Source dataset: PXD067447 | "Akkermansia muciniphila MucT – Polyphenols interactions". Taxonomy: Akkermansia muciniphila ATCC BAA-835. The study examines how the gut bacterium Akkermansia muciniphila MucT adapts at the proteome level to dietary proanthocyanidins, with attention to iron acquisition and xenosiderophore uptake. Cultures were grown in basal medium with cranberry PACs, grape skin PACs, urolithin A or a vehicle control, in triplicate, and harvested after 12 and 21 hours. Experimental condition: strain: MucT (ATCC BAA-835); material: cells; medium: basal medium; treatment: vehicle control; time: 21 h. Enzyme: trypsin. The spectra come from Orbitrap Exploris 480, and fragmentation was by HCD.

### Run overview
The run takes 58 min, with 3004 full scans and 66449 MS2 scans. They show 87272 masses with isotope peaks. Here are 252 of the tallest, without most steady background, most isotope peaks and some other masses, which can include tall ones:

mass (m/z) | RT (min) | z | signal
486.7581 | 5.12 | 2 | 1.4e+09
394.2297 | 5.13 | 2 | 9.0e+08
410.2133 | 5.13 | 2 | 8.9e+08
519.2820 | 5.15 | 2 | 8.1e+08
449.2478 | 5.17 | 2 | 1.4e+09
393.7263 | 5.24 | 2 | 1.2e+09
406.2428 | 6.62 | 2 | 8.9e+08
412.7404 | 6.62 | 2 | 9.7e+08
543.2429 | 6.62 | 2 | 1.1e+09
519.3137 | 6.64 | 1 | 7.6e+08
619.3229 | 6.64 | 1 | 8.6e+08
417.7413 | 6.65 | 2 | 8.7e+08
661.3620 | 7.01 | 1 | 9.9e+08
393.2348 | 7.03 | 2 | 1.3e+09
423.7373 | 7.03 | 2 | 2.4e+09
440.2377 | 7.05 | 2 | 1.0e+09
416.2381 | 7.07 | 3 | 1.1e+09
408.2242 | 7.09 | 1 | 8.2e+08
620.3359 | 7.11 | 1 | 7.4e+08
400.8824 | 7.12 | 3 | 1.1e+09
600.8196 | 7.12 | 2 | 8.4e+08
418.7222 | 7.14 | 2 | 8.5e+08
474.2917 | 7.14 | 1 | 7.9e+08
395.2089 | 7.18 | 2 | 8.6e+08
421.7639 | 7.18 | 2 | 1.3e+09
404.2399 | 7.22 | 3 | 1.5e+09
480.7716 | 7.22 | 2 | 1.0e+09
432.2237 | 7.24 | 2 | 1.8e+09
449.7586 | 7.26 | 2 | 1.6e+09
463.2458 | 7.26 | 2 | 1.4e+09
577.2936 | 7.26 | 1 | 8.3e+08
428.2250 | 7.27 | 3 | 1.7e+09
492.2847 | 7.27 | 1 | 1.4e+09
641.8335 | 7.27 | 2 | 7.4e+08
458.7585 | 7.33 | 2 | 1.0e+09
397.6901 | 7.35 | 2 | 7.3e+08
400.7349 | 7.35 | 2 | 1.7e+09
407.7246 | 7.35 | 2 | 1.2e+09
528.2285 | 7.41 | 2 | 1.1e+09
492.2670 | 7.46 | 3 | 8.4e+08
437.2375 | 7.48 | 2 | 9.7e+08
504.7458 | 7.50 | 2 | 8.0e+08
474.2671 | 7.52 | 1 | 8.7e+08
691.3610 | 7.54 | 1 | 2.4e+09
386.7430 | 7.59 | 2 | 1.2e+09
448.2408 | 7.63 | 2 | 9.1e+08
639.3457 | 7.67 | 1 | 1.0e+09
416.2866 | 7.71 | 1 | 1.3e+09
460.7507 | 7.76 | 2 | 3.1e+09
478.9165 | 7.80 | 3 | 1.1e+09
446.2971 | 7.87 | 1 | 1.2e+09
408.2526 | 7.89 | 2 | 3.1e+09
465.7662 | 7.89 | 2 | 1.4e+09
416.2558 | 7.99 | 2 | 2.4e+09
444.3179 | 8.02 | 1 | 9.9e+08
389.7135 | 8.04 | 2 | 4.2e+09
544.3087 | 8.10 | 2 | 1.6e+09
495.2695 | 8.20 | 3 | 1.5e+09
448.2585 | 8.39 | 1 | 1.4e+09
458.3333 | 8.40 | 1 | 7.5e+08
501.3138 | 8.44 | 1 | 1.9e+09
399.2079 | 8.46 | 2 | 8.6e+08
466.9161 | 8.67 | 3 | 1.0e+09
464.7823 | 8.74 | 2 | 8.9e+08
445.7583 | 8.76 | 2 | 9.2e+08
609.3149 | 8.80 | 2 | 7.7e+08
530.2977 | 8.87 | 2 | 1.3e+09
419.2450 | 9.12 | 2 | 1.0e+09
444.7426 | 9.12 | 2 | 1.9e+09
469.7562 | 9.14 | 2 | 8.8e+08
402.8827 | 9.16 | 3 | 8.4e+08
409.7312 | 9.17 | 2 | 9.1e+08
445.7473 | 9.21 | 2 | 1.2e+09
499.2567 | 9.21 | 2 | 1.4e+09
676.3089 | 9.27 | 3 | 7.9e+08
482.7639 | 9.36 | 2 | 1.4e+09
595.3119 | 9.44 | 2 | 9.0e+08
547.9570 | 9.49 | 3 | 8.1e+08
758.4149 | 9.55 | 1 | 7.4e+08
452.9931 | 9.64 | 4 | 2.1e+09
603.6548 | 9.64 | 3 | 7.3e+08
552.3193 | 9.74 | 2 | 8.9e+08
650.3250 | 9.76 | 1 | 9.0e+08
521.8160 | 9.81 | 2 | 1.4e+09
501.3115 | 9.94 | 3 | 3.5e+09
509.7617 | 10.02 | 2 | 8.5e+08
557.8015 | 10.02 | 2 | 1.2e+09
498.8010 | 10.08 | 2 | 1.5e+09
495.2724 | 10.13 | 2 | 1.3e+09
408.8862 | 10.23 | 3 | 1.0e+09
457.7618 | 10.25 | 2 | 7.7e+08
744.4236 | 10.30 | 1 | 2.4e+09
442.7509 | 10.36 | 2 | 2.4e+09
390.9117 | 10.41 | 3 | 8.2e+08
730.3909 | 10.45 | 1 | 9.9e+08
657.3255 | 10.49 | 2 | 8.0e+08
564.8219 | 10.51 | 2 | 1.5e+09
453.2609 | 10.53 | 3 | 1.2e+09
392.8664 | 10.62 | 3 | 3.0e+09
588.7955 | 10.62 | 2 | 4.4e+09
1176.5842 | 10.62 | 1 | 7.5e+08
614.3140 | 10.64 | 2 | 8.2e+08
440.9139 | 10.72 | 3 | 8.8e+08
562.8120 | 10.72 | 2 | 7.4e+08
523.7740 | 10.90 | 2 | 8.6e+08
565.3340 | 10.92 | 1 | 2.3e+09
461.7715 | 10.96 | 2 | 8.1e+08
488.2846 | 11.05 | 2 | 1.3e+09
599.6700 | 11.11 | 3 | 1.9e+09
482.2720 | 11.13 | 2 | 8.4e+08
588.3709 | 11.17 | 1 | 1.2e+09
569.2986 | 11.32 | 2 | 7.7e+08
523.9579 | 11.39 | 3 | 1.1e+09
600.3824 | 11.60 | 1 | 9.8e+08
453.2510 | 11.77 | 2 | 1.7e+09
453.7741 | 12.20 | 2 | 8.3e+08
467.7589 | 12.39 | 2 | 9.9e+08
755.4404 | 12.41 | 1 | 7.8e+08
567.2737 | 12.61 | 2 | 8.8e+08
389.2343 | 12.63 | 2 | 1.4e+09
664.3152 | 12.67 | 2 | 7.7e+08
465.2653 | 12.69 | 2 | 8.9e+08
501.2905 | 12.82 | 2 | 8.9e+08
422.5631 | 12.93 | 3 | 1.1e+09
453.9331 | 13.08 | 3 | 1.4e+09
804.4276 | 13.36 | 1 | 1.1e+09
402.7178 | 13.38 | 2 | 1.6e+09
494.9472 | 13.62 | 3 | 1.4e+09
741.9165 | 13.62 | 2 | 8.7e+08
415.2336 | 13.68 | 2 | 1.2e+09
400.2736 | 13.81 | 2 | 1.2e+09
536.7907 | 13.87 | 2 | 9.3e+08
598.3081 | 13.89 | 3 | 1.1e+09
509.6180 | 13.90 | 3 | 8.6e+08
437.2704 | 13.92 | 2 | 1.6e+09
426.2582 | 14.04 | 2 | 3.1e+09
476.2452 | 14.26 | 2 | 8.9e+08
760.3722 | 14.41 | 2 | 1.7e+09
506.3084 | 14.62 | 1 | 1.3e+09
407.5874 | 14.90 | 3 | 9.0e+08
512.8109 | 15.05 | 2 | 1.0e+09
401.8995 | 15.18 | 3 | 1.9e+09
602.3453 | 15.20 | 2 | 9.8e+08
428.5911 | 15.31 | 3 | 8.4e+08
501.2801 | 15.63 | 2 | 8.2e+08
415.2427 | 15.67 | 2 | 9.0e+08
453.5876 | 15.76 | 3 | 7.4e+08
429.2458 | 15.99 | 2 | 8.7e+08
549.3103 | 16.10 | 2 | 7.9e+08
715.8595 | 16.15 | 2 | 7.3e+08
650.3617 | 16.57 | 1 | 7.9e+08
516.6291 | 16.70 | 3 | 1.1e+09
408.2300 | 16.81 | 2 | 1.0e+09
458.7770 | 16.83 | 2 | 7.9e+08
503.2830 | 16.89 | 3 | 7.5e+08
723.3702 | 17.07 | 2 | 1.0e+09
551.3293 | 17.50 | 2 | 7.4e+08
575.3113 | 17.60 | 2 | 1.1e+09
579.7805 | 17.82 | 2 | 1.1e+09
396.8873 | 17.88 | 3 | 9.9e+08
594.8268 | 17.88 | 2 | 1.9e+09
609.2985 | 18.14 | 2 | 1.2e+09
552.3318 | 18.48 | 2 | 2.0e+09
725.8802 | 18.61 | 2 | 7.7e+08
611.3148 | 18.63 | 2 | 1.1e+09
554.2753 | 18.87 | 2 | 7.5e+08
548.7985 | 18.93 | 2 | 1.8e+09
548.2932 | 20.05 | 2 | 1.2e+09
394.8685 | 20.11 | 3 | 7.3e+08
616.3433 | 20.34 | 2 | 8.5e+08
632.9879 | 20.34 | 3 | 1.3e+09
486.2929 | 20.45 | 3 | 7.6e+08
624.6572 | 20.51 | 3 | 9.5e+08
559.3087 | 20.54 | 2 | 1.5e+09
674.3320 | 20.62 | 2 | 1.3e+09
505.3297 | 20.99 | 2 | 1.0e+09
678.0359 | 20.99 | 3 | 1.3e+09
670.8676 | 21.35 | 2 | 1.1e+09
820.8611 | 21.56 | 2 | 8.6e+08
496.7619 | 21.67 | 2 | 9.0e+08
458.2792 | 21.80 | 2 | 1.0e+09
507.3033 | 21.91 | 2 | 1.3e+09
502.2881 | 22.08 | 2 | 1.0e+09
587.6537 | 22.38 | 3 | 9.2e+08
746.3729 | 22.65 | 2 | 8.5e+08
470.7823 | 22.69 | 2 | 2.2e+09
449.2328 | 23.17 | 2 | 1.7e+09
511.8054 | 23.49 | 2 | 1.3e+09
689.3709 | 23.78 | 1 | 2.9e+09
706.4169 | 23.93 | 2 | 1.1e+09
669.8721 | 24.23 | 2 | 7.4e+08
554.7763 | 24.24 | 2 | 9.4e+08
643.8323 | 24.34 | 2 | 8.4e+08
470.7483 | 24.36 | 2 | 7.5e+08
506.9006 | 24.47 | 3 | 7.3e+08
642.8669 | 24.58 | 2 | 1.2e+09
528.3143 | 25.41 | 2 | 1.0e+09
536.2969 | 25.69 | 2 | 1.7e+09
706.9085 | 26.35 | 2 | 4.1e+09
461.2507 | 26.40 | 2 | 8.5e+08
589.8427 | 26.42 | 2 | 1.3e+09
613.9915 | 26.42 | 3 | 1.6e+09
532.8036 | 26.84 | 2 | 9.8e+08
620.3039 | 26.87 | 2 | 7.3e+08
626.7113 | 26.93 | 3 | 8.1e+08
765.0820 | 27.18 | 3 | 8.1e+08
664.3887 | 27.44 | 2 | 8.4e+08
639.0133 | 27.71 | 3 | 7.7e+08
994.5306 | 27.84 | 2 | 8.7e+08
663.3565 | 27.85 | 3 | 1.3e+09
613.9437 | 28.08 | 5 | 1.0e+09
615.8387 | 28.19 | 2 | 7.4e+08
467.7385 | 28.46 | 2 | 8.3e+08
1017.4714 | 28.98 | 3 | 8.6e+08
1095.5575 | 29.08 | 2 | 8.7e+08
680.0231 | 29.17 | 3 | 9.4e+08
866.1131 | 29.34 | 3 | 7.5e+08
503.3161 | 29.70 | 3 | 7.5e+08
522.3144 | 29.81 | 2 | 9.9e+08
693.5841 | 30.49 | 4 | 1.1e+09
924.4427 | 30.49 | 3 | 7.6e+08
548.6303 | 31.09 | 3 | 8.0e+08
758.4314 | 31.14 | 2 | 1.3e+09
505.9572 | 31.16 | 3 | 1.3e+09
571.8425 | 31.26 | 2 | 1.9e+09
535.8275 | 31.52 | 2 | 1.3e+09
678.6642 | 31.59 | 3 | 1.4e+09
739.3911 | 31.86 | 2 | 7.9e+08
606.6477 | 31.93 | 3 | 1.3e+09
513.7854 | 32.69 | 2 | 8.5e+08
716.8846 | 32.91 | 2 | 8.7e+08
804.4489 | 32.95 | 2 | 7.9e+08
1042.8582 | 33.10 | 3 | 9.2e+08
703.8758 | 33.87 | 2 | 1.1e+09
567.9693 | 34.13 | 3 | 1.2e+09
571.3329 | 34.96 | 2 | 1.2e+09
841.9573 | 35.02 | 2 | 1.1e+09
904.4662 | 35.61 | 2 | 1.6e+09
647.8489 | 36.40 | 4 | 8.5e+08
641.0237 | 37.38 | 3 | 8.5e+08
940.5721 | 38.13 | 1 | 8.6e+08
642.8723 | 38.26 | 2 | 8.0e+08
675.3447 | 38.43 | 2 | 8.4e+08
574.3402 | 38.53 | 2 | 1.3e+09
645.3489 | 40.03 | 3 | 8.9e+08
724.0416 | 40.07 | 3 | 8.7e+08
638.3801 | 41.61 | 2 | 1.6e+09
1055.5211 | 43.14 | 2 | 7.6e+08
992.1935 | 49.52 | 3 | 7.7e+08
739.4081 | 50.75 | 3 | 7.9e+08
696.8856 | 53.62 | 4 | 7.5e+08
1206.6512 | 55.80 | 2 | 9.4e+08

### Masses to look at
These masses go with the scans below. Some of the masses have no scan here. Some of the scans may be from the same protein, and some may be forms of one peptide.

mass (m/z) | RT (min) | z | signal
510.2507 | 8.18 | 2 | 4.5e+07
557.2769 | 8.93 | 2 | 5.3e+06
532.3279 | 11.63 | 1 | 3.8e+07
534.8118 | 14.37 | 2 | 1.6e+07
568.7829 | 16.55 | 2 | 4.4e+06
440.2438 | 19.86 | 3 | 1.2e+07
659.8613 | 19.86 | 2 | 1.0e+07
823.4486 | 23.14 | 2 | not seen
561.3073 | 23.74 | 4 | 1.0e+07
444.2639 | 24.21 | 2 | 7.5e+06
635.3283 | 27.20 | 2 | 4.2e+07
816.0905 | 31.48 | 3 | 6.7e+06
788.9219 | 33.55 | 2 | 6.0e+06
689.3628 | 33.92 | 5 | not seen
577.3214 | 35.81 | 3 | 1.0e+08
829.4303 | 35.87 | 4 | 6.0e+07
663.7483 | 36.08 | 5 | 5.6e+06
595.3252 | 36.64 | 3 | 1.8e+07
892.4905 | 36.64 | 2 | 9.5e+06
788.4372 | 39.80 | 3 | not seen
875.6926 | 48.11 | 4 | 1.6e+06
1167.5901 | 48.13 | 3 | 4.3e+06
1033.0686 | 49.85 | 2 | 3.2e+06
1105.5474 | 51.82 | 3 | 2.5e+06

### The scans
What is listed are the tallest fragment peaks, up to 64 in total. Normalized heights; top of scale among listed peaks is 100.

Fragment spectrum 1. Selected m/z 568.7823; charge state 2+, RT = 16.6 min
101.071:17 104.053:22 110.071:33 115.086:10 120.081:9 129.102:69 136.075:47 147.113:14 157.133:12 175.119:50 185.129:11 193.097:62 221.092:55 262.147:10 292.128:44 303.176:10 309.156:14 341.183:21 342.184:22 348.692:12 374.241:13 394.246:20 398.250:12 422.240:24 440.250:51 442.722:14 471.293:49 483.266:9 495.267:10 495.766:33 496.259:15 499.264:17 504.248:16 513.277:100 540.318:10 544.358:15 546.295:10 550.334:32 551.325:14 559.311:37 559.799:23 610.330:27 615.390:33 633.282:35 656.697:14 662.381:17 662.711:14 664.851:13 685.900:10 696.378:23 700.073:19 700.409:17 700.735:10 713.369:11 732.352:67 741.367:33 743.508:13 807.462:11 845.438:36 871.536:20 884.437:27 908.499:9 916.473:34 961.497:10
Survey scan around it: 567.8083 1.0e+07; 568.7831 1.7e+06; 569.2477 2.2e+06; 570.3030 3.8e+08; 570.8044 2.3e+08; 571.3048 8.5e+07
Interpreted peaks:
| m/z | ion |
|---|---|
| 147.113 | y1+ |
| 633.282 | y5+ |
| 732.352 | y6+ |
| 845.438 | y7+ |
| 916.473 | y8+ |
| 221.092 | b2+ |
| 292.128 | b3+ |
| 129.102 | y1-H2O+ |
| 193.097 | a2+ |
| 101.071 | imm Q |
| 136.075 | imm Y |
Best hit: GYALVENQDK [0.99]

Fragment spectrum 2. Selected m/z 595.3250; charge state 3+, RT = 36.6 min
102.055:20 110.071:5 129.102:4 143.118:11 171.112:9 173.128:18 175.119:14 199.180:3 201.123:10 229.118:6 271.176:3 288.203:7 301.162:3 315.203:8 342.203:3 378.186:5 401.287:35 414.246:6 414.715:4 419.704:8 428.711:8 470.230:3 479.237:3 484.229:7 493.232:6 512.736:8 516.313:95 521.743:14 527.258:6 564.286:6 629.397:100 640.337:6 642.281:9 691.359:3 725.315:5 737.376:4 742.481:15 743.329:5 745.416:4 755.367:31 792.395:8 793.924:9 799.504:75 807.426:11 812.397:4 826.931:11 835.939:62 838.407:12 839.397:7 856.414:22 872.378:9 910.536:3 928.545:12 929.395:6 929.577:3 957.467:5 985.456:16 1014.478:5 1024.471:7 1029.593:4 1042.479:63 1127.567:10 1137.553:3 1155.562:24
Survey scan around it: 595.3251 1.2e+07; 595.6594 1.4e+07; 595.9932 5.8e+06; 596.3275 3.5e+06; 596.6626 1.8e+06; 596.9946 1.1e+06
Interpreted peaks:
| m/z | ion |
|---|---|
| 175.119 | y1+ |
| 288.203 | y2+ |
| 401.287 | y3+ |
| 516.313 | y4+ |
| 629.397 | y5+ |
| 315.203 | y5++ |
| 742.481 | y6+ |
| 799.504 | y7+ |
| 928.545 | y8+ |
| 1029.593 | y9+ |
| 807.426 | y14++ |
| 835.939 | y15++ |
| 171.112 | b2+ |
| 414.246 | b4+ |
| 640.337 | b6+ |
| 755.367 | b7+ |
| 378.186 | b7++ |
| 856.414 | b8+ |
| 428.711 | b8++ |
| 985.456 | b9+ |
| 493.232 | b9++ |
| 1042.479 | b10+ |
| 521.743 | b10++ |
| 1155.562 | b11+ |
| 271.176 | y2-NH3+ |
| 910.536 | y8-H2O+ |
| 826.931 | y15-H2O++ |
| 838.407 | b8-H2O+ |
| 419.704 | b8-H2O++ |
| 484.229 | b9-H2O++ |
| 1024.471 | b10-H2O+ |
| 512.736 | b10-H2O++ |
| 1137.553 | b11-H2O+ |
| 143.118 | a2+ |
| 957.467 | a9+ |
| 1014.478 | a10+ |
| 1127.567 | a11+ |
| 201.123 | int ID-CO |
| 229.118 | int ID |
| 301.162 | int GSR |
| 342.203 | int LID |
| 102.055 | imm E |
Best hit: IGSRPEDTEGLIDLLR [0.99]

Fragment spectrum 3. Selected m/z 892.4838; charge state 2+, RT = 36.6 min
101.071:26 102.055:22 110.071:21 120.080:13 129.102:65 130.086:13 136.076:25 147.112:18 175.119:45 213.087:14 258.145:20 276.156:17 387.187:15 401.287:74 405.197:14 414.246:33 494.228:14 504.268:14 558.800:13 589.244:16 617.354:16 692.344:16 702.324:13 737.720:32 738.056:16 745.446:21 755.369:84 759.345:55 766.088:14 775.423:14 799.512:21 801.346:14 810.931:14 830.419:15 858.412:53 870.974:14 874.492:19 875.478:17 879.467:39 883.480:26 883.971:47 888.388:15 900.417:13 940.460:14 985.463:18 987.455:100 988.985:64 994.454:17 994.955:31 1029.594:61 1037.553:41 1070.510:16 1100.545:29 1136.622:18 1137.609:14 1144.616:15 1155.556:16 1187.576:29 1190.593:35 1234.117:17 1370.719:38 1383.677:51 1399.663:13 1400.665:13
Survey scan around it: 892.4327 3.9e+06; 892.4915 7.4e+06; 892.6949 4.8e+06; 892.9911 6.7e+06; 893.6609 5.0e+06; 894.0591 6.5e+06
Same neutral mass as scan 2, at another charge and at about the same time. Recurring here: scan 2's b4+, b7+, b9+, b11+, y1+, y3+, y7+ and y9+.
Interpreted peaks:
| m/z | ion |
|---|---|
| 175.119 | y1+ |
| 401.287 | y3+ |
| 799.512 | y7+ |
| 1029.594 | y9+ |
| 1144.616 | y10+ |
| 1370.719 | y12+ |
| 258.145 | b3+ |
| 414.246 | b4+ |
| 755.369 | b7+ |
| 985.463 | b9+ |
| 1155.556 | b11+ |
| 1383.677 | b13+ |
| 692.344 | b13++ |
| 883.480 | p-H2O++ |
| 883.971 | p-NH3++ |
| 102.055 | imm E |
Best hit: IGSRPEDTEGLIDLLR [0.99]

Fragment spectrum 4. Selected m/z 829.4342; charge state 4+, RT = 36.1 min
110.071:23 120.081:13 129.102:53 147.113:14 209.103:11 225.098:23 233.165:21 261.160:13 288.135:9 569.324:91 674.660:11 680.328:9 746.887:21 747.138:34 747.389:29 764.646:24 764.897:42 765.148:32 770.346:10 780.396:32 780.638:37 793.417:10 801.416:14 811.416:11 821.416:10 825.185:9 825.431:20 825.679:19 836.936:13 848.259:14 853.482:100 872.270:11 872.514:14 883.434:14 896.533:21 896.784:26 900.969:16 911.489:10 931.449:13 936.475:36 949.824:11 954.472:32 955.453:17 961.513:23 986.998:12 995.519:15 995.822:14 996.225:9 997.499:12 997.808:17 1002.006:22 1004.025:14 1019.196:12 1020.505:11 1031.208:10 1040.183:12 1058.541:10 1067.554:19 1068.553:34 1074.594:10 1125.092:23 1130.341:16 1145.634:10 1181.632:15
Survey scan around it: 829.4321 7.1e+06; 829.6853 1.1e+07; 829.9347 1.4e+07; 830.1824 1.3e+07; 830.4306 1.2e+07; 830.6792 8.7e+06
Interpreted peaks:
| m/z | ion |
|---|---|
| 147.113 | y1+ |
| 961.513 | y9+ |
| 1074.594 | y10+ |
| 1145.634 | y11+ |
| 225.098 | b2+ |
| 129.102 | y1-H2O+ |
| 110.071 | imm H |
| 120.081 | imm F |
Best hit: SHGSFAVIAHVHPDGDAIGSTLALGEALKQMGK [0.60]

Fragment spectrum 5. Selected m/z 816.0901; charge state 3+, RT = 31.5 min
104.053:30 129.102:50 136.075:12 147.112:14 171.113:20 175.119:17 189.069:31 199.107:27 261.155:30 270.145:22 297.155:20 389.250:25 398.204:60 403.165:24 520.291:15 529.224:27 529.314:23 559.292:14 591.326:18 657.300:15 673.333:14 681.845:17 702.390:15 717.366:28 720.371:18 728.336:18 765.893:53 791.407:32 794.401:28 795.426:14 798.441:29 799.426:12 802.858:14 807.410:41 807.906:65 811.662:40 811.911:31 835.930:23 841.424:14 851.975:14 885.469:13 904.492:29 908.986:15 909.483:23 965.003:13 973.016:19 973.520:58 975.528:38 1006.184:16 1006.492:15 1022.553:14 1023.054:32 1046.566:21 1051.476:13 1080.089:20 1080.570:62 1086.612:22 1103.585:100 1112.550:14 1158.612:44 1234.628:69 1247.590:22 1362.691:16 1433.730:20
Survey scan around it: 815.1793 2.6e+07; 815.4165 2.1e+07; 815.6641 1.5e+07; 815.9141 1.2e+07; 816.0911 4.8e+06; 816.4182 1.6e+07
Interpreted peaks:
| m/z | ion |
|---|---|
| 147.112 | y1+ |
| 529.314 | y4+ |
| 908.986 | y14++ |
| 973.016 | y15++ |
| 1022.553 | y16++ |
| 189.069 | b2+ |
| 403.165 | b4+ |
| 129.102 | y1-H2O+ |
| 104.053 | imm M |
| 136.075 | imm Y |
| 909.483 | y14++ isotope |
| 1023.054 | y16++ isotope |
Best hit: MGVDVQDINRQLYQEKPWVK [0.90]
Probably mixed in: TPAQMGAALAEAMKNK [z=2] - b2+ 199.107, y2+ 261.155, b3+ 270.145, y3+ 389.250, b4+ 398.204, y4+ 520.291, y5+ 591.326, b7+ 657.300, y6+ 720.371, b8+ 728.336, y7+ 791.407, b9+ 841.424, y8+ 904.492, y9+ 975.528, y10+ 1046.566, y11+ 1103.585, y12+ 1234.628, y13+ 1362.691, y14+ 1433.730

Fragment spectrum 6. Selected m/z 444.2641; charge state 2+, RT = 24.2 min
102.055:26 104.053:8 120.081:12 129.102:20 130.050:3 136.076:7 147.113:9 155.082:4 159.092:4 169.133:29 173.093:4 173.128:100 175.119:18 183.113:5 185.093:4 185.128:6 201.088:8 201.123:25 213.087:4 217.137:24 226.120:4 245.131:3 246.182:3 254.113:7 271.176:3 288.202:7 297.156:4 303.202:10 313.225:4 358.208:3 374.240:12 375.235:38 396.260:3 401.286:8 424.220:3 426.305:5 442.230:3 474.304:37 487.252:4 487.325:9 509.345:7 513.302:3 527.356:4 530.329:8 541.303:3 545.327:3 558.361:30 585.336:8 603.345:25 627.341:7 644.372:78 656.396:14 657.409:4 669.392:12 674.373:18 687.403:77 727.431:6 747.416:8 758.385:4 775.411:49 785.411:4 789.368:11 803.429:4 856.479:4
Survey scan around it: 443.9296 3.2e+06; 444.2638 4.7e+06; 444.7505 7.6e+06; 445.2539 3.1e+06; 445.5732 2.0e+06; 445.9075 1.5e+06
Interpreted peaks:
| m/z | ion |
|---|---|
| 147.113 | y1+ |
| 246.182 | y2+ |
| 303.202 | y3+ |
| 374.240 | y4+ |
| 487.325 | y5+ |
| 558.361 | y6+ |
| 687.403 | y7+ |
| 201.123 | b2+ |
| 129.102 | y1-H2O+ |
| 669.392 | y7-H2O+ |
| 183.113 | b2-H2O+ |
| 173.128 | a2+ |
| 102.055 | imm E |
Best hit: SLEALAGVK [0.99]
Probably mixed in: KIALTEAEVSLR [z=3] - y1+ 175.119, y2+ 288.202, b3+ 313.225, y3+ 375.235, b4+ 426.305, y4+ 474.304, b5+ 527.356, y5+ 603.345, b6+ 656.396, b7+ 727.431, y7+ 803.429, b8+ 856.479

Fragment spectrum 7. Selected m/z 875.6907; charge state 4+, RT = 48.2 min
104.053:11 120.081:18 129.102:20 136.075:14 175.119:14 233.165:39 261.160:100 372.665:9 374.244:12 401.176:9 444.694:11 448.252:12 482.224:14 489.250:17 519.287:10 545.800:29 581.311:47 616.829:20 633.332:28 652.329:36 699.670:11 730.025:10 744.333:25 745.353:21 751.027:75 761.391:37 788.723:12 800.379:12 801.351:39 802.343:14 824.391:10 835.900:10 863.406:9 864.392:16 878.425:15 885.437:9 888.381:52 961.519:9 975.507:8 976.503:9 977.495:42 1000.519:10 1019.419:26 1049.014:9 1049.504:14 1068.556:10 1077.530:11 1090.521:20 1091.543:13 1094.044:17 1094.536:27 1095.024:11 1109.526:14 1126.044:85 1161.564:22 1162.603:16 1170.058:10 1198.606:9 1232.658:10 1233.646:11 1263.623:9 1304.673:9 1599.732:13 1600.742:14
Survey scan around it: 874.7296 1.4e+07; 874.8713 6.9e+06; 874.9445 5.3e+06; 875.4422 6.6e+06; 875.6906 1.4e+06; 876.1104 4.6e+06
Interpreted peaks:
| m/z | ion |
|---|---|
| 175.119 | y1+ |
| 448.252 | y4+ |
| 519.287 | y5+ |
| 633.332 | y6+ |
| 761.391 | y7+ |
| 975.507 | y9+ |
| 1170.058 | y20++ |
| 961.519 | b9+ |
| 1068.556 | b19++ |
| 1198.606 | b21++ |
| 104.053 | imm M |
| 136.075 | imm Y |
| 976.503 | y9+ isotope |
Best hit: GKLLDAYSLLSPYSQRLDDMEETLQNAATTR [0.90]
Probably mixed in: LFIPGPTEVAPEVLAAMSGPM[Oxidation]MGHR [z=3] - b2+ 261.160, b3+ 374.244, y6+ 744.333, y7+ 801.351, y8+ 888.381, y9+ 1019.419

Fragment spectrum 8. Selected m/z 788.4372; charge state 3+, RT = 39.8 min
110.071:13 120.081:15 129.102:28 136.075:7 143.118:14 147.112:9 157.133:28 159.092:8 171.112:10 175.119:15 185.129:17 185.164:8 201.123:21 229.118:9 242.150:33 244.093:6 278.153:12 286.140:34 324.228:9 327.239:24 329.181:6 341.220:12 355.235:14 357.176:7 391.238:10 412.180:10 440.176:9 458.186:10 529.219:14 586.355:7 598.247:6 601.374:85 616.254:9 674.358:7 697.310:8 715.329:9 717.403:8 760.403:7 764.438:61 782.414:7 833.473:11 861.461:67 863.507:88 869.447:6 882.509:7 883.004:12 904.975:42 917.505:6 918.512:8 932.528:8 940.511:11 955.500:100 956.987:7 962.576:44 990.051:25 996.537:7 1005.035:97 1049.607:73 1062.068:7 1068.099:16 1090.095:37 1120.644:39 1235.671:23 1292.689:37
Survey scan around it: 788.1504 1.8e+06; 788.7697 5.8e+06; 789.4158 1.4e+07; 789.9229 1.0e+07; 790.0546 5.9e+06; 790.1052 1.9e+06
Interpreted peaks:
| m/z | ion |
|---|---|
| 175.119 | y1+ |
| 940.511 | y7+ |
| 861.461 | y15++ |
| 904.975 | y16++ |
| 955.500 | y17++ |
| 1005.035 | y18++ |
| 1090.095 | y20++ |
| 185.129 | b2+ |
| 242.150 | b3+ |
| 355.235 | b4+ |
| 1049.607 | b12-H2O+ |
| 157.133 | a2+ |
| 327.239 | a4+ |
| 329.181 | int TGAV |
| 341.220 | int VIQ |
| 357.176 | int IQD |
| 110.071 | imm H |
Best hit: AIGIVTSPTGAVIQDMRHVLER [0.90]
Probably mixed in: GDLGDASVVYPLLMK [z=2] - y1+ 147.112, y2+ 278.153, b3+ 286.140, y3+ 391.238, b5+ 458.186, y5+ 601.374, b7+ 616.254, b8+ 715.329, y6+ 764.438, y7+ 863.507, y8+ 962.576, y10+ 1120.644, y11+ 1235.671, y12+ 1292.689

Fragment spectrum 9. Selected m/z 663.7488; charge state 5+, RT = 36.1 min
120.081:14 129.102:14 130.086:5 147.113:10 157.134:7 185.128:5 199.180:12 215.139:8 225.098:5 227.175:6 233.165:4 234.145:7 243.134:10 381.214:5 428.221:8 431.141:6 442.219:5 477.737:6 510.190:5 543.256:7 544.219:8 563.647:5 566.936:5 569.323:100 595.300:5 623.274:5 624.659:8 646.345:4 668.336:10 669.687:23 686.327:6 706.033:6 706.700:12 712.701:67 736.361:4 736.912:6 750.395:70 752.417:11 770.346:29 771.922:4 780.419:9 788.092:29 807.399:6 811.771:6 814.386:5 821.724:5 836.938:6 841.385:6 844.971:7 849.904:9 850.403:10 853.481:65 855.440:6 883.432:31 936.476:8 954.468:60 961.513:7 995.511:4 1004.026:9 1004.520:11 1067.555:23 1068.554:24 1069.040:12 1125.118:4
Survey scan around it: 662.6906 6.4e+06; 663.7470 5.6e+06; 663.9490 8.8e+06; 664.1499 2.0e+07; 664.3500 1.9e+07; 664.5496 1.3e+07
Interpreted peaks:
| m/z | ion |
|---|---|
| 147.113 | y1+ |
| 961.513 | y9+ |
| 752.417 | y15++ |
| 225.098 | b2+ |
| 686.327 | b7+ |
| 814.386 | b16++ |
| 543.256 | b16+++ |
| 849.904 | b17++ |
| 566.936 | b17+++ |
| 129.102 | y1-H2O+ |
| 130.086 | y1-NH3+ |
| 120.081 | imm F |
| 850.403 | b17++ isotope |
Best hit: SHGSFAVIAHVHPDGDAIGSTLALGEALKQMGK [0.60]

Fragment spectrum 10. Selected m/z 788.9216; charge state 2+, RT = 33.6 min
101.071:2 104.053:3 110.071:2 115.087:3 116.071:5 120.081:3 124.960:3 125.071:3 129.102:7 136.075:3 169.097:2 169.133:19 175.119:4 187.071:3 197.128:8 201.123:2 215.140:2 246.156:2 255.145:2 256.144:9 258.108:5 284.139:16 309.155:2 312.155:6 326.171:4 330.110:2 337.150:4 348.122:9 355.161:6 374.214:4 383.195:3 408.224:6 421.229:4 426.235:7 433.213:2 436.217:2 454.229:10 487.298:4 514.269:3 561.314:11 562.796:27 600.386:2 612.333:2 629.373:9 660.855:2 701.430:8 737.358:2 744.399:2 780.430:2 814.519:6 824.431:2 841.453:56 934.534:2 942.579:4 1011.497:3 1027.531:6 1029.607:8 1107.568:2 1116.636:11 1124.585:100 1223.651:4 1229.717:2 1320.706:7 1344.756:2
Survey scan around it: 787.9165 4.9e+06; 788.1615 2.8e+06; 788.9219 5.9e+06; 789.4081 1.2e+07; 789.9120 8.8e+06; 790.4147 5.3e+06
Interpreted peaks:
| m/z | ion |
|---|---|
| 175.119 | y1+ |
| 246.156 | y2+ |
| 374.214 | y3+ |
| 487.298 | y4+ |
| 600.386 | y5+ |
| 701.430 | y6+ |
| 814.519 | y7+ |
| 942.579 | y8+ |
| 1029.607 | y9+ |
| 1116.636 | y10+ |
| 1229.717 | y11+ |
| 1344.756 | y12+ |
| 348.122 | b3+ |
| 330.110 | b3-H2O+ |
| 101.071 | imm Q |
| 104.053 | imm M |
Best hit: MTDLSSQLTLIQAR [0.99]
Probably mixed in: EGAPVPWPDQAAARL [z=2] - b2+ 187.071, b3+ 258.108, b4+ 355.161, b5+ 454.229, y6+ 629.373, b7+ 737.358, y7+ 744.399, y8+ 841.453, y9+ 1027.531, y10+ 1124.585, y11+ 1223.651, y12+ 1320.706

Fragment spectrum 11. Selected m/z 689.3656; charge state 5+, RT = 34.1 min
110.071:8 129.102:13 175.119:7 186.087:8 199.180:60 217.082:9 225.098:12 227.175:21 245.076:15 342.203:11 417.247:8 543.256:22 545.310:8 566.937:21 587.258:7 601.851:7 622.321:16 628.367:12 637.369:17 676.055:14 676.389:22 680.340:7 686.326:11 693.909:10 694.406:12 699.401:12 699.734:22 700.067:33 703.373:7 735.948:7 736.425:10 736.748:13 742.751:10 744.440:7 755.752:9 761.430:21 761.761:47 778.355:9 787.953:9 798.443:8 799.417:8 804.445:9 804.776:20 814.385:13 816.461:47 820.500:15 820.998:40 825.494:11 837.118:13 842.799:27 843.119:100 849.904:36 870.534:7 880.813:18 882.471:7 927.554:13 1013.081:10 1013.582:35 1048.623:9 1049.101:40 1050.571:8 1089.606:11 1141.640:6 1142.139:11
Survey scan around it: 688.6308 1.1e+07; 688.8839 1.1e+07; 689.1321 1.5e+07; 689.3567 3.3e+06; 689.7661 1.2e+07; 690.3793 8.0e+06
Interpreted peaks:
| m/z | ion |
|---|---|
| 1089.606 | y10+ |
| 545.310 | y10++ |
| 601.851 | y11++ |
| 637.369 | y12++ |
| 693.909 | y13++ |
| 744.440 | y14++ |
| 787.953 | y15++ |
| 816.461 | y16++ |
| 225.098 | b2+ |
| 587.258 | b6+ |
| 686.326 | b7+ |
| 799.417 | b8+ |
| 622.321 | b12++ |
| 814.385 | b16++ |
| 543.256 | b16+++ |
| 849.904 | b17++ |
| 566.937 | b17+++ |
| 129.102 | y1-H2O+ |
| 628.367 | y12-H2O++ |
| 110.071 | imm H |
| 694.406 | y13++ isotope |
Best hit: SHGSFAVIAHVHPDGDAIGSTLALGEALKQMGKK [0.90]

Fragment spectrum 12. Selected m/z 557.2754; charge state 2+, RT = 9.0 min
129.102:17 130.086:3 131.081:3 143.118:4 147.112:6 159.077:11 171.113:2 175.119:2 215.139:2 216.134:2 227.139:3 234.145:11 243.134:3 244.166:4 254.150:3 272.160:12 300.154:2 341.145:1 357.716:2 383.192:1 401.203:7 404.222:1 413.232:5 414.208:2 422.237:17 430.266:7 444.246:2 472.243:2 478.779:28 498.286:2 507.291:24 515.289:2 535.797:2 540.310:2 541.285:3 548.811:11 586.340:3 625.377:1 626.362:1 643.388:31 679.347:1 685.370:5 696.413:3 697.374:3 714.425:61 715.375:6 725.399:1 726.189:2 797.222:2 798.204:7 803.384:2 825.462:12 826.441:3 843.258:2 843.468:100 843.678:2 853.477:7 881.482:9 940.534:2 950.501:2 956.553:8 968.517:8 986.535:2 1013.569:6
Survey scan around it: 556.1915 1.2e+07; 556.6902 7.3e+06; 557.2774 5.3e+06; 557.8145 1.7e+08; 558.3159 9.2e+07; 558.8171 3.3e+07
Interpreted peaks:
| m/z | ion |
|---|---|
| 175.119 | y1+ |
| 404.222 | y4+ |
| 541.285 | y5+ |
| 725.399 | y7+ |
| 853.477 | y8+ |
Best hit: MEQALHASAR [0.90]

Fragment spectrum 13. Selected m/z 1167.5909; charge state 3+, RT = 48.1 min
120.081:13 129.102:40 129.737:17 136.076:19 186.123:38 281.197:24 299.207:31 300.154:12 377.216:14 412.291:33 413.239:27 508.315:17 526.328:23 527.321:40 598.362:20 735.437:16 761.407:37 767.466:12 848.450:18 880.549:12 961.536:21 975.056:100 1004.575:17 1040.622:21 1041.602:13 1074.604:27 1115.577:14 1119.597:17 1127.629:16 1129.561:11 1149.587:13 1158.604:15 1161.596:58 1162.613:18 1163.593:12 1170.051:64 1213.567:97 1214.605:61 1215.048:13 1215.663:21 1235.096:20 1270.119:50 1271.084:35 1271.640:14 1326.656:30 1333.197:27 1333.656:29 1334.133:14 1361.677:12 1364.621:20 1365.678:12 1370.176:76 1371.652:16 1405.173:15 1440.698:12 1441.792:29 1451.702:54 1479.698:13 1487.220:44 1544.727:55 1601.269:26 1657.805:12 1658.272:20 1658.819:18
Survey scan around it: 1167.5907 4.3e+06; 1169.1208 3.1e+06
Interpreted peaks:
| m/z | ion |
|---|---|
| 377.216 | y3+ |
| 1364.621 | y12+ |
| 1479.698 | y13+ |
| 1170.051 | y20++ |
| 1213.567 | y21++ |
| 1270.119 | y22++ |
| 1326.656 | y23++ |
| 1451.702 | y25++ |
| 1487.220 | y26++ |
| 1544.727 | y27++ |
| 1601.269 | y28++ |
| 1657.805 | y29++ |
| 186.123 | b2+ |
| 299.207 | b3+ |
| 412.291 | b4+ |
| 527.321 | b5+ |
| 598.362 | b6+ |
| 761.407 | b7+ |
| 848.450 | b8+ |
| 961.536 | b9+ |
| 1074.604 | b10+ |
| 1370.176 | b24++ |
| 281.197 | b3-H2O+ |
| 1361.677 | b24-NH3++ |
| 1161.596 | p-NH3+++ |
| 300.154 | int LDA |
| 413.239 | int LLDA |
| 136.076 | imm Y |
Best hit: GKLLDAYSLLSPYSQRLDDMEETLQNAATTR picked at isotope +1 [0.90]

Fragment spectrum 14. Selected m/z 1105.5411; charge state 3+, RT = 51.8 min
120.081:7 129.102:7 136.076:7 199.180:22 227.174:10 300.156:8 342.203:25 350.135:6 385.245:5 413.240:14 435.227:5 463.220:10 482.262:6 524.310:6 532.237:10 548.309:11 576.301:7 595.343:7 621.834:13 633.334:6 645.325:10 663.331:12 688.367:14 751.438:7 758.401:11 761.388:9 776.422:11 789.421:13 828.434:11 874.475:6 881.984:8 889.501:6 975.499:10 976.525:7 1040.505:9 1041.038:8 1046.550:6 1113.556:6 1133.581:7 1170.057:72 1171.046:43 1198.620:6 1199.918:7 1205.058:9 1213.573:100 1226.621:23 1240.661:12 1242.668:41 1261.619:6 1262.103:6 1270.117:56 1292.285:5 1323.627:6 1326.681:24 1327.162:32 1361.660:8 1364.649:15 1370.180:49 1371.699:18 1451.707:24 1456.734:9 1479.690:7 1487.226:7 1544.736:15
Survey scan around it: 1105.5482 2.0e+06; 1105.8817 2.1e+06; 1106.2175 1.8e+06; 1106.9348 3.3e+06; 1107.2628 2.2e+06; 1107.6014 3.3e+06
Against scan 7, this peptide measures about 185.13 Da lighter. The peaks in common include that scan's y6+, y7+ and y20++.
Interpreted peaks:
| m/z | ion |
|---|---|
| 633.334 | y6+ |
| 761.388 | y7+ |
| 874.475 | y8+ |
| 1364.649 | y12+ |
| 1479.690 | y13+ |
| 1170.057 | y20++ |
| 1213.573 | y21++ |
| 1270.117 | y22++ |
| 1370.180 | y24++ |
| 1451.707 | y25++ |
| 1487.226 | y26++ |
| 1544.736 | y27++ |
| 227.174 | b2+ |
| 342.203 | b3+ |
| 413.240 | b4+ |
| 576.301 | b5+ |
| 663.331 | b6+ |
| 776.422 | b7+ |
| 889.501 | b8+ |
| 976.525 | b9+ |
| 1205.058 | y21-NH3++ |
| 1261.619 | y22-NH3++ |
| 1361.660 | y24-NH3++ |
| 645.325 | b6-H2O+ |
| 758.401 | b7-H2O+ |
| 199.180 | a2+ |
| 385.245 | a4+ |
| 548.309 | a5+ |
| 300.156 | int LDA |
| 350.135 | int DAY |
| 435.227 | int AYSL |
| 463.220 | int LDAY |
| 136.076 | imm Y |
Best hit: LLDAYSLLSPYSQRLDDMEETLQNAATTR [0.90]

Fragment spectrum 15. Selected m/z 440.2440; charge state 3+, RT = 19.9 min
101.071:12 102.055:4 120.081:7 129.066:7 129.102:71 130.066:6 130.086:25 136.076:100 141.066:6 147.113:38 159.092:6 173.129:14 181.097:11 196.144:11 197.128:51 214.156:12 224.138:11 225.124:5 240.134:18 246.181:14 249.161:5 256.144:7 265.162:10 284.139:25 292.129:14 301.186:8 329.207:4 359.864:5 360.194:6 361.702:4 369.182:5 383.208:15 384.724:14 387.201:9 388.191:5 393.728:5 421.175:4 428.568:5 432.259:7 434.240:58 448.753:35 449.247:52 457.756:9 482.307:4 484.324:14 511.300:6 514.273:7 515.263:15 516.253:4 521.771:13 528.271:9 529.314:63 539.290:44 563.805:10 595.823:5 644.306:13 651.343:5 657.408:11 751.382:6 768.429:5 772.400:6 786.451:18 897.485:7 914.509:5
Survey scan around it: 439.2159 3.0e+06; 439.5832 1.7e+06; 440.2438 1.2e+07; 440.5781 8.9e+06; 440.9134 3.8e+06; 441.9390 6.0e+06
Interpreted peaks:
| m/z | ion |
|---|---|
| 147.113 | y1+ |
| 246.181 | y2+ |
| 432.259 | y3+ |
| 529.314 | y4+ |
| 265.162 | y4++ |
| 657.408 | y5+ |
| 329.207 | y5++ |
| 786.451 | y6+ |
| 393.728 | y6++ |
| 914.509 | y7+ |
| 457.756 | y7++ |
| 539.290 | y8++ |
| 359.864 | y8+++ |
| 129.102 | y1-H2O+ |
| 130.086 | y1-NH3+ |
| 511.300 | y4-H2O+ |
| 384.724 | y6-H2O++ |
| 897.485 | y7-NH3+ |
| 448.753 | y7-H2O++ |
| 449.247 | y7-NH3++ |
| 224.138 | b2-H2O+ |
| 225.124 | b2-NH3+ |
| 387.201 | b3-H2O+ |
| 388.191 | b3-NH3+ |
| 515.263 | b4-H2O+ |
| 644.306 | b5-H2O+ |
| 772.400 | b6-H2O+ |
| 528.271 | b8-H2O++ |
| 101.071 | a1+ |
| 214.156 | a2+ |
| 434.240 | p-H2O+++ |
| 256.144 | int PW-CO |
| 284.139 | int PW |
| 292.129 | int YQ |
| 383.208 | int PWV |
| 102.055 | imm E |
| 136.076 | imm Y |
| 159.092 | imm W |
Best hit: QLYQEKPWVK [0.99]

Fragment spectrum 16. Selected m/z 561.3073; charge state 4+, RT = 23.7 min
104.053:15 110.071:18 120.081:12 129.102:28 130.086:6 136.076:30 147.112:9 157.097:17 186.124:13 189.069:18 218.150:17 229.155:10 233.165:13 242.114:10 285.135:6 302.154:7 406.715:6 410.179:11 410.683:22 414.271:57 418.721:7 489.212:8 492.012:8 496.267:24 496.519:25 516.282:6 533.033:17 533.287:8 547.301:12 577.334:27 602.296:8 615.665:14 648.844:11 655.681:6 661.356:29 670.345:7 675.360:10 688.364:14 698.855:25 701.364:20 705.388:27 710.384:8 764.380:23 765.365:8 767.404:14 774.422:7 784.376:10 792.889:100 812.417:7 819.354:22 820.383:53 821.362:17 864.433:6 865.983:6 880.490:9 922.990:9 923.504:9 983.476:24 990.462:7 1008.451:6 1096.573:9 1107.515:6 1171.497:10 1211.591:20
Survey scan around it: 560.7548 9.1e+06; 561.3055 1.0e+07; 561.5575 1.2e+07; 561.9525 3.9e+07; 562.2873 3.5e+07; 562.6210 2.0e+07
Interpreted peaks:
| m/z | ion |
|---|---|
| 547.301 | y4+ |
| 675.360 | y5+ |
| 812.417 | y6+ |
| 406.715 | y6++ |
| 648.844 | y10++ |
| 705.388 | y11++ |
| 516.282 | y12+++ |
| 865.983 | y14++ |
| 922.990 | y15++ |
| 615.665 | y15+++ |
| 661.356 | y16+++ |
| 496.267 | y16++++ |
| 710.384 | y17+++ |
| 533.033 | y17++++ |
| 233.165 | a2+ |
| 104.053 | imm M |
| 110.071 | imm H |
| 120.081 | imm F |
| 496.519 | y16++++ isotope |
| 533.287 | y17++++ isotope |
Best hit: IFHNALHINKLEHQLQMR [0.99]
Probably mixed in: VGMGKDLYDQYPVAK [z=3] - y1+ 147.112, b2+ 157.097, y2+ 218.150, y4+ 414.271, y5+ 577.334, b7+ 701.364, b8+ 864.433, y8+ 983.476, y9+ 1096.573, b10+ 1107.515, y10+ 1211.591

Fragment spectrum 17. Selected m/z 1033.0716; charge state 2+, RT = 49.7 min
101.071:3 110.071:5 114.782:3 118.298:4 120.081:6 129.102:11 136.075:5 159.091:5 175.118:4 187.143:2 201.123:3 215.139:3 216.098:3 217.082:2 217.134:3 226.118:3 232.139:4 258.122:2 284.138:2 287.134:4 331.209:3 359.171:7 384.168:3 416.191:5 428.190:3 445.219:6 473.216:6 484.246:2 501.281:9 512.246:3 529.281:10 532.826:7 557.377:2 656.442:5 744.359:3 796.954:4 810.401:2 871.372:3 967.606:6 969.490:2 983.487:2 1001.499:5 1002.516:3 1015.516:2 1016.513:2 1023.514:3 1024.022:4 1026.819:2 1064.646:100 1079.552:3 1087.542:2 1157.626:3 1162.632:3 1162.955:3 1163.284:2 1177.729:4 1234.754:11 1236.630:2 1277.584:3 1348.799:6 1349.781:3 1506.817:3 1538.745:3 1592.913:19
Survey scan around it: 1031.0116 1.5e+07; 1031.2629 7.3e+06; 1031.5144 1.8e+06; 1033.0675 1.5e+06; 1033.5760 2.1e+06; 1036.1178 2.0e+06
Interpreted peaks:
| m/z | ion |
|---|---|
| 175.118 | y1+ |
| 232.139 | y2+ |
| 331.209 | y3+ |
| 557.377 | y5+ |
| 656.442 | y6+ |
| 967.606 | y9+ |
| 1064.646 | y10+ |
| 532.826 | y10++ |
| 1177.729 | y11+ |
| 1234.754 | y12+ |
| 1348.799 | y13+ |
| 1592.913 | y15+ |
| 796.954 | y15++ |
| 258.122 | b2+ |
| 473.216 | b5+ |
| 1001.499 | b10+ |
| 384.168 | b4-H2O+ |
| 871.372 | b9-NH3+ |
| 983.487 | b10-H2O+ |
| 445.219 | a5+ |
| 216.098 | int SGA |
| 226.118 | int GAP |
| 359.171 | int PFN |
| 416.191 | int PFNG |
| 529.281 | int PFNGL |
| 120.081 | imm F |
| 159.091 | imm W |
Best hit: AWSGAPFNGLPPVDVLIVGR [0.90]

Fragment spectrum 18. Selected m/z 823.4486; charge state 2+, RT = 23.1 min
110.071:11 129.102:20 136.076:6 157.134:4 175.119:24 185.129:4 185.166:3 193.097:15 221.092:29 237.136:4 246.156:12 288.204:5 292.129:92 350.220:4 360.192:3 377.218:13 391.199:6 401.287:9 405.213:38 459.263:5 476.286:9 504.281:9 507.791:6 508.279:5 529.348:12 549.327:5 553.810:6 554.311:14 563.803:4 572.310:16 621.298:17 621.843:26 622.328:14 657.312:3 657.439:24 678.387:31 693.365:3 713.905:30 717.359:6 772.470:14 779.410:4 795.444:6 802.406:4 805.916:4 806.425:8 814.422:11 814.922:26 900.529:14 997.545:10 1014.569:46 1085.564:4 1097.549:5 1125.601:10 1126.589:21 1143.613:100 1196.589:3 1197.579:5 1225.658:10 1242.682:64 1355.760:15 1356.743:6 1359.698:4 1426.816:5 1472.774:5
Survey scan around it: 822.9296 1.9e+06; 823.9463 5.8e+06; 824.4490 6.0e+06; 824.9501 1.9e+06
Interpreted peaks:
| m/z | ion |
|---|---|
| 175.119 | y1+ |
| 288.204 | y2+ |
| 401.287 | y3+ |
| 529.348 | y4+ |
| 657.439 | y5+ |
| 221.092 | b2+ |
| 292.129 | b3+ |
| 405.213 | b4+ |
| 504.281 | b5+ |
| 1125.601 | y9-NH3+ |
| 193.097 | a2+ |
| 377.218 | a4+ |
| 476.286 | a5+ |
| 136.076 | imm Y |
Best hit: GYALVENQNKQLIR [0.90]

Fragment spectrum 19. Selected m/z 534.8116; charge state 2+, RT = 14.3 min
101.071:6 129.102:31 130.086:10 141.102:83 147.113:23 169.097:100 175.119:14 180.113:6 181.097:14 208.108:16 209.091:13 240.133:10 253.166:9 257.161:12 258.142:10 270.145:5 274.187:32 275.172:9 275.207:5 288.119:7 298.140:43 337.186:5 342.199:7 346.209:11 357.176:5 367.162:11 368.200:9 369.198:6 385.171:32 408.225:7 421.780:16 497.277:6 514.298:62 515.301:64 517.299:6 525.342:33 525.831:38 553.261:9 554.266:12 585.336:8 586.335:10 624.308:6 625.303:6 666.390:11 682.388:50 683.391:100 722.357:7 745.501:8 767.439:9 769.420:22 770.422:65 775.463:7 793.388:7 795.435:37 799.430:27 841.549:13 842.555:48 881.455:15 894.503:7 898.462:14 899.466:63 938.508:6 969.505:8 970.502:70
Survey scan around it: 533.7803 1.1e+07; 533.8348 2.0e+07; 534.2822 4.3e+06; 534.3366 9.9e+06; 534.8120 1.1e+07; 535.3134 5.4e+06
Interpreted peaks:
| m/z | ion |
|---|---|
| 175.119 | y1+ |
| 274.187 | y2+ |
| 799.430 | y7+ |
| 666.390 | b6+ |
| 795.435 | b7+ |
| 894.503 | b8+ |
| 257.161 | y2-NH3+ |
| 938.508 | y8-NH3+ |
| 253.166 | b2-NH3+ |
| 767.439 | a7+ |
Best hit: IRGPIEEVR [0.90]

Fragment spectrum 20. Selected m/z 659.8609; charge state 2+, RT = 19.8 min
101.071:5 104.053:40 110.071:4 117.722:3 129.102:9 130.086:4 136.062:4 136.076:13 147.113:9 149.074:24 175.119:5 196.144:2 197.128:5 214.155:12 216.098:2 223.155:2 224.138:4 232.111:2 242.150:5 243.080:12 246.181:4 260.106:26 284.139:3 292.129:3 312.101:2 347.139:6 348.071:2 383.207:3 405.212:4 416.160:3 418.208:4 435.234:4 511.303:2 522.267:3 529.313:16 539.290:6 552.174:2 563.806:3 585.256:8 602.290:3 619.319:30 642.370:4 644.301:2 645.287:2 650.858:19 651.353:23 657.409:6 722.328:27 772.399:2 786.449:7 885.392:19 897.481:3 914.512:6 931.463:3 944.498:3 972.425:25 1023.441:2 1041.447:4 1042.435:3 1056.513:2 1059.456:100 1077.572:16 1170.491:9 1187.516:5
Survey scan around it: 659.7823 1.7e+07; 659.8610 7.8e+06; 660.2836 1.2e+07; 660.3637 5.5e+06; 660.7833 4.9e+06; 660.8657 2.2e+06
Same neutral mass as scan 15, in a different charge state and at about the same time. Shared peaks include scan 15's y1+, y2+, y4+, y5+, y6+, y7+ and y8++.
Interpreted peaks:
| m/z | ion |
|---|---|
| 147.113 | y1+ |
| 246.181 | y2+ |
| 529.313 | y4+ |
| 657.409 | y5+ |
| 786.449 | y6+ |
| 914.512 | y7+ |
| 1077.572 | y8+ |
| 539.290 | y8++ |
| 242.150 | b2+ |
| 405.212 | b3+ |
| 129.102 | y1-H2O+ |
| 130.086 | y1-NH3+ |
| 511.303 | y4-H2O+ |
| 897.481 | y7-NH3+ |
| 224.138 | b2-H2O+ |
| 644.301 | b5-H2O+ |
| 645.287 | b5-NH3+ |
| 772.399 | b6-H2O+ |
| 435.234 | b7-H2O++ |
| 1056.513 | b8-NH3+ |
| 101.071 | a1+ |
| 214.155 | a2+ |
| 650.858 | p-H2O++ |
| 651.353 | p-NH3++ |
| 383.207 | int PWV |
| 136.076 | imm Y |
Best hit: QLYQEKPWVK [0.99]
Probably mixed in: MQSSYCPSPYR [z=2] - y1+ 175.119, b2+ 260.106, b3+ 347.139, y4+ 522.267, y5+ 619.319, y6+ 722.328, y7+ 885.392, y8+ 972.425, y9+ 1059.456, y10+ 1187.516

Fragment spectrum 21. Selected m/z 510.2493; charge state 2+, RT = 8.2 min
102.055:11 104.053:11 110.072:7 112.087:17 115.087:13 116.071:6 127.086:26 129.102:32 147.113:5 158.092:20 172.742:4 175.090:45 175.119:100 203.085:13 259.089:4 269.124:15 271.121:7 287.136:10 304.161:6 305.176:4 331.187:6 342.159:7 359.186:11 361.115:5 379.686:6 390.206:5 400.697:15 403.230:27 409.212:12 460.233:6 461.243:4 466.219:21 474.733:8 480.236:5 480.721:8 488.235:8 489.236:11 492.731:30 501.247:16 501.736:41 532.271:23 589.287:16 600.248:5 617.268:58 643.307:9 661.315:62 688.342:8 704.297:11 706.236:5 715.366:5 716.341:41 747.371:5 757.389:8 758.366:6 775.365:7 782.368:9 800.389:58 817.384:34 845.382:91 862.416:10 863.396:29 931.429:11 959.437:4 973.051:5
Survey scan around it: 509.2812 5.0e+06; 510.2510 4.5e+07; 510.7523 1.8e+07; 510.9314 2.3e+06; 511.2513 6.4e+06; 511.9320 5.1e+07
Interpreted peaks:
| m/z | ion |
|---|---|
| 175.119 | y1+ |
| 304.161 | y2+ |
| 403.230 | y3+ |
| 532.271 | y4+ |
| 661.315 | y5+ |
| 409.212 | y6++ |
| 474.733 | y7++ |
| 203.085 | b2+ |
| 359.186 | b3+ |
| 617.268 | b5+ |
| 716.341 | b6+ |
| 845.382 | b7+ |
| 158.092 | y1-NH3+ |
| 287.136 | y2-NH3+ |
| 643.307 | y5-H2O+ |
| 800.389 | y6-NH3+ |
| 400.697 | y6-NH3++ |
| 931.429 | y7-NH3+ |
| 466.219 | y7-NH3++ |
| 342.159 | b3-NH3+ |
| 600.248 | b5-NH3+ |
| 175.090 | a2+ |
| 331.187 | a3+ |
| 688.342 | a6+ |
| 817.384 | a7+ |
| 501.247 | p-H2O++ |
| 501.736 | p-NH3++ |
| 102.055 | imm E |
| 104.053 | imm M |
| 112.087 | imm R-NH3 |
Best hit: AMREEVER [0.99]

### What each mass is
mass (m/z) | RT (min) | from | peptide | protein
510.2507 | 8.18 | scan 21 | AMREEVER | Phosphoesterase RecJ domain protein (B2UQ51)
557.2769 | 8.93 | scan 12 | MEQALHASAR | xseA
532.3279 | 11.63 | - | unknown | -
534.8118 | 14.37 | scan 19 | IRGPIEEVR | Phosphoesterase RecJ domain protein (B2UQ51)
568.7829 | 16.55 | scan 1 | GYALVENQDK | xseA
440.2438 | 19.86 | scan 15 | QLYQEKPWVK | Phosphoesterase RecJ domain protein (B2UQ51)
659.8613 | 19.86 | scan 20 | QLYQEKPWVK | Phosphoesterase RecJ domain protein (B2UQ51)
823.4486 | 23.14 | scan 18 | GYALVENQNKQLIR | a variant or close relative of xseA
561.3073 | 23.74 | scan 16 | IFHNALHINKLEHQLQMR | xseA
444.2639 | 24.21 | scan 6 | SLEALAGVK | Phosphoesterase RecJ domain protein (B2UQ51)
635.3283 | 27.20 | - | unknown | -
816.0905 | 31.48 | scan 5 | MGVDVQDINRQLYQEKPWVK | Phosphoesterase RecJ domain protein (B2UQ51)
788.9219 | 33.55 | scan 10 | MTDLSSQLTLIQAR | xseA
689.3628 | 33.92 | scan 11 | SHGSFAVIAHVHPDGDAIGSTLALGEALKQMGKK | Phosphoesterase RecJ domain protein (B2UQ51)
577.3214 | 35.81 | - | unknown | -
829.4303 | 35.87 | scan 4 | SHGSFAVIAHVHPDGDAIGSTLALGEALKQMGK (uncertain) | Phosphoesterase RecJ domain protein (B2UQ51), if the peptide is right
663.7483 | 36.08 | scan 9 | SHGSFAVIAHVHPDGDAIGSTLALGEALKQMGK (uncertain) | Phosphoesterase RecJ domain protein (B2UQ51), if the peptide is right
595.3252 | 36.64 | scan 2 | IGSRPEDTEGLIDLLR | Phosphoesterase RecJ domain protein (B2UQ51)
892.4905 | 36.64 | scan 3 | IGSRPEDTEGLIDLLR | Phosphoesterase RecJ domain protein (B2UQ51)
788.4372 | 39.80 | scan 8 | AIGIVTSPTGAVIQDMRHVLER | xseA
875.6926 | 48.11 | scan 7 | GKLLDAYSLLSPYSQRLDDMEETLQNAATTR | xseA
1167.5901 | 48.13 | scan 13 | GKLLDAYSLLSPYSQRLDDMEETLQNAATTR picked at isotope +1 | xseA
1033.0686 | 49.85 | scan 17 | AWSGAPFNGLPPVDVLIVGR | xseA
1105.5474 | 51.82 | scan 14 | LLDAYSLLSPYSQRLDDMEETLQNAATTR | xseA

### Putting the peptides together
- Scans 1, 7, 8, 10, 12, 13, 14, 16, 17 and 18: 9 peptides of Exodeoxyribonuclease 7 large subunit (xseA, B2UMI1) or of its close relatives.
- Scans 2, 3, 5, 6, 11, 15, 19, 20 and 21: 7 peptides of Phosphoesterase RecJ domain protein (Amuc_0750, B2UQ51). These scans cover residues 19-52, 102-110, 190-209, 241-256, 309-317 and 323-330 of its 337 residues. Scans 4 and 9 may belong here too.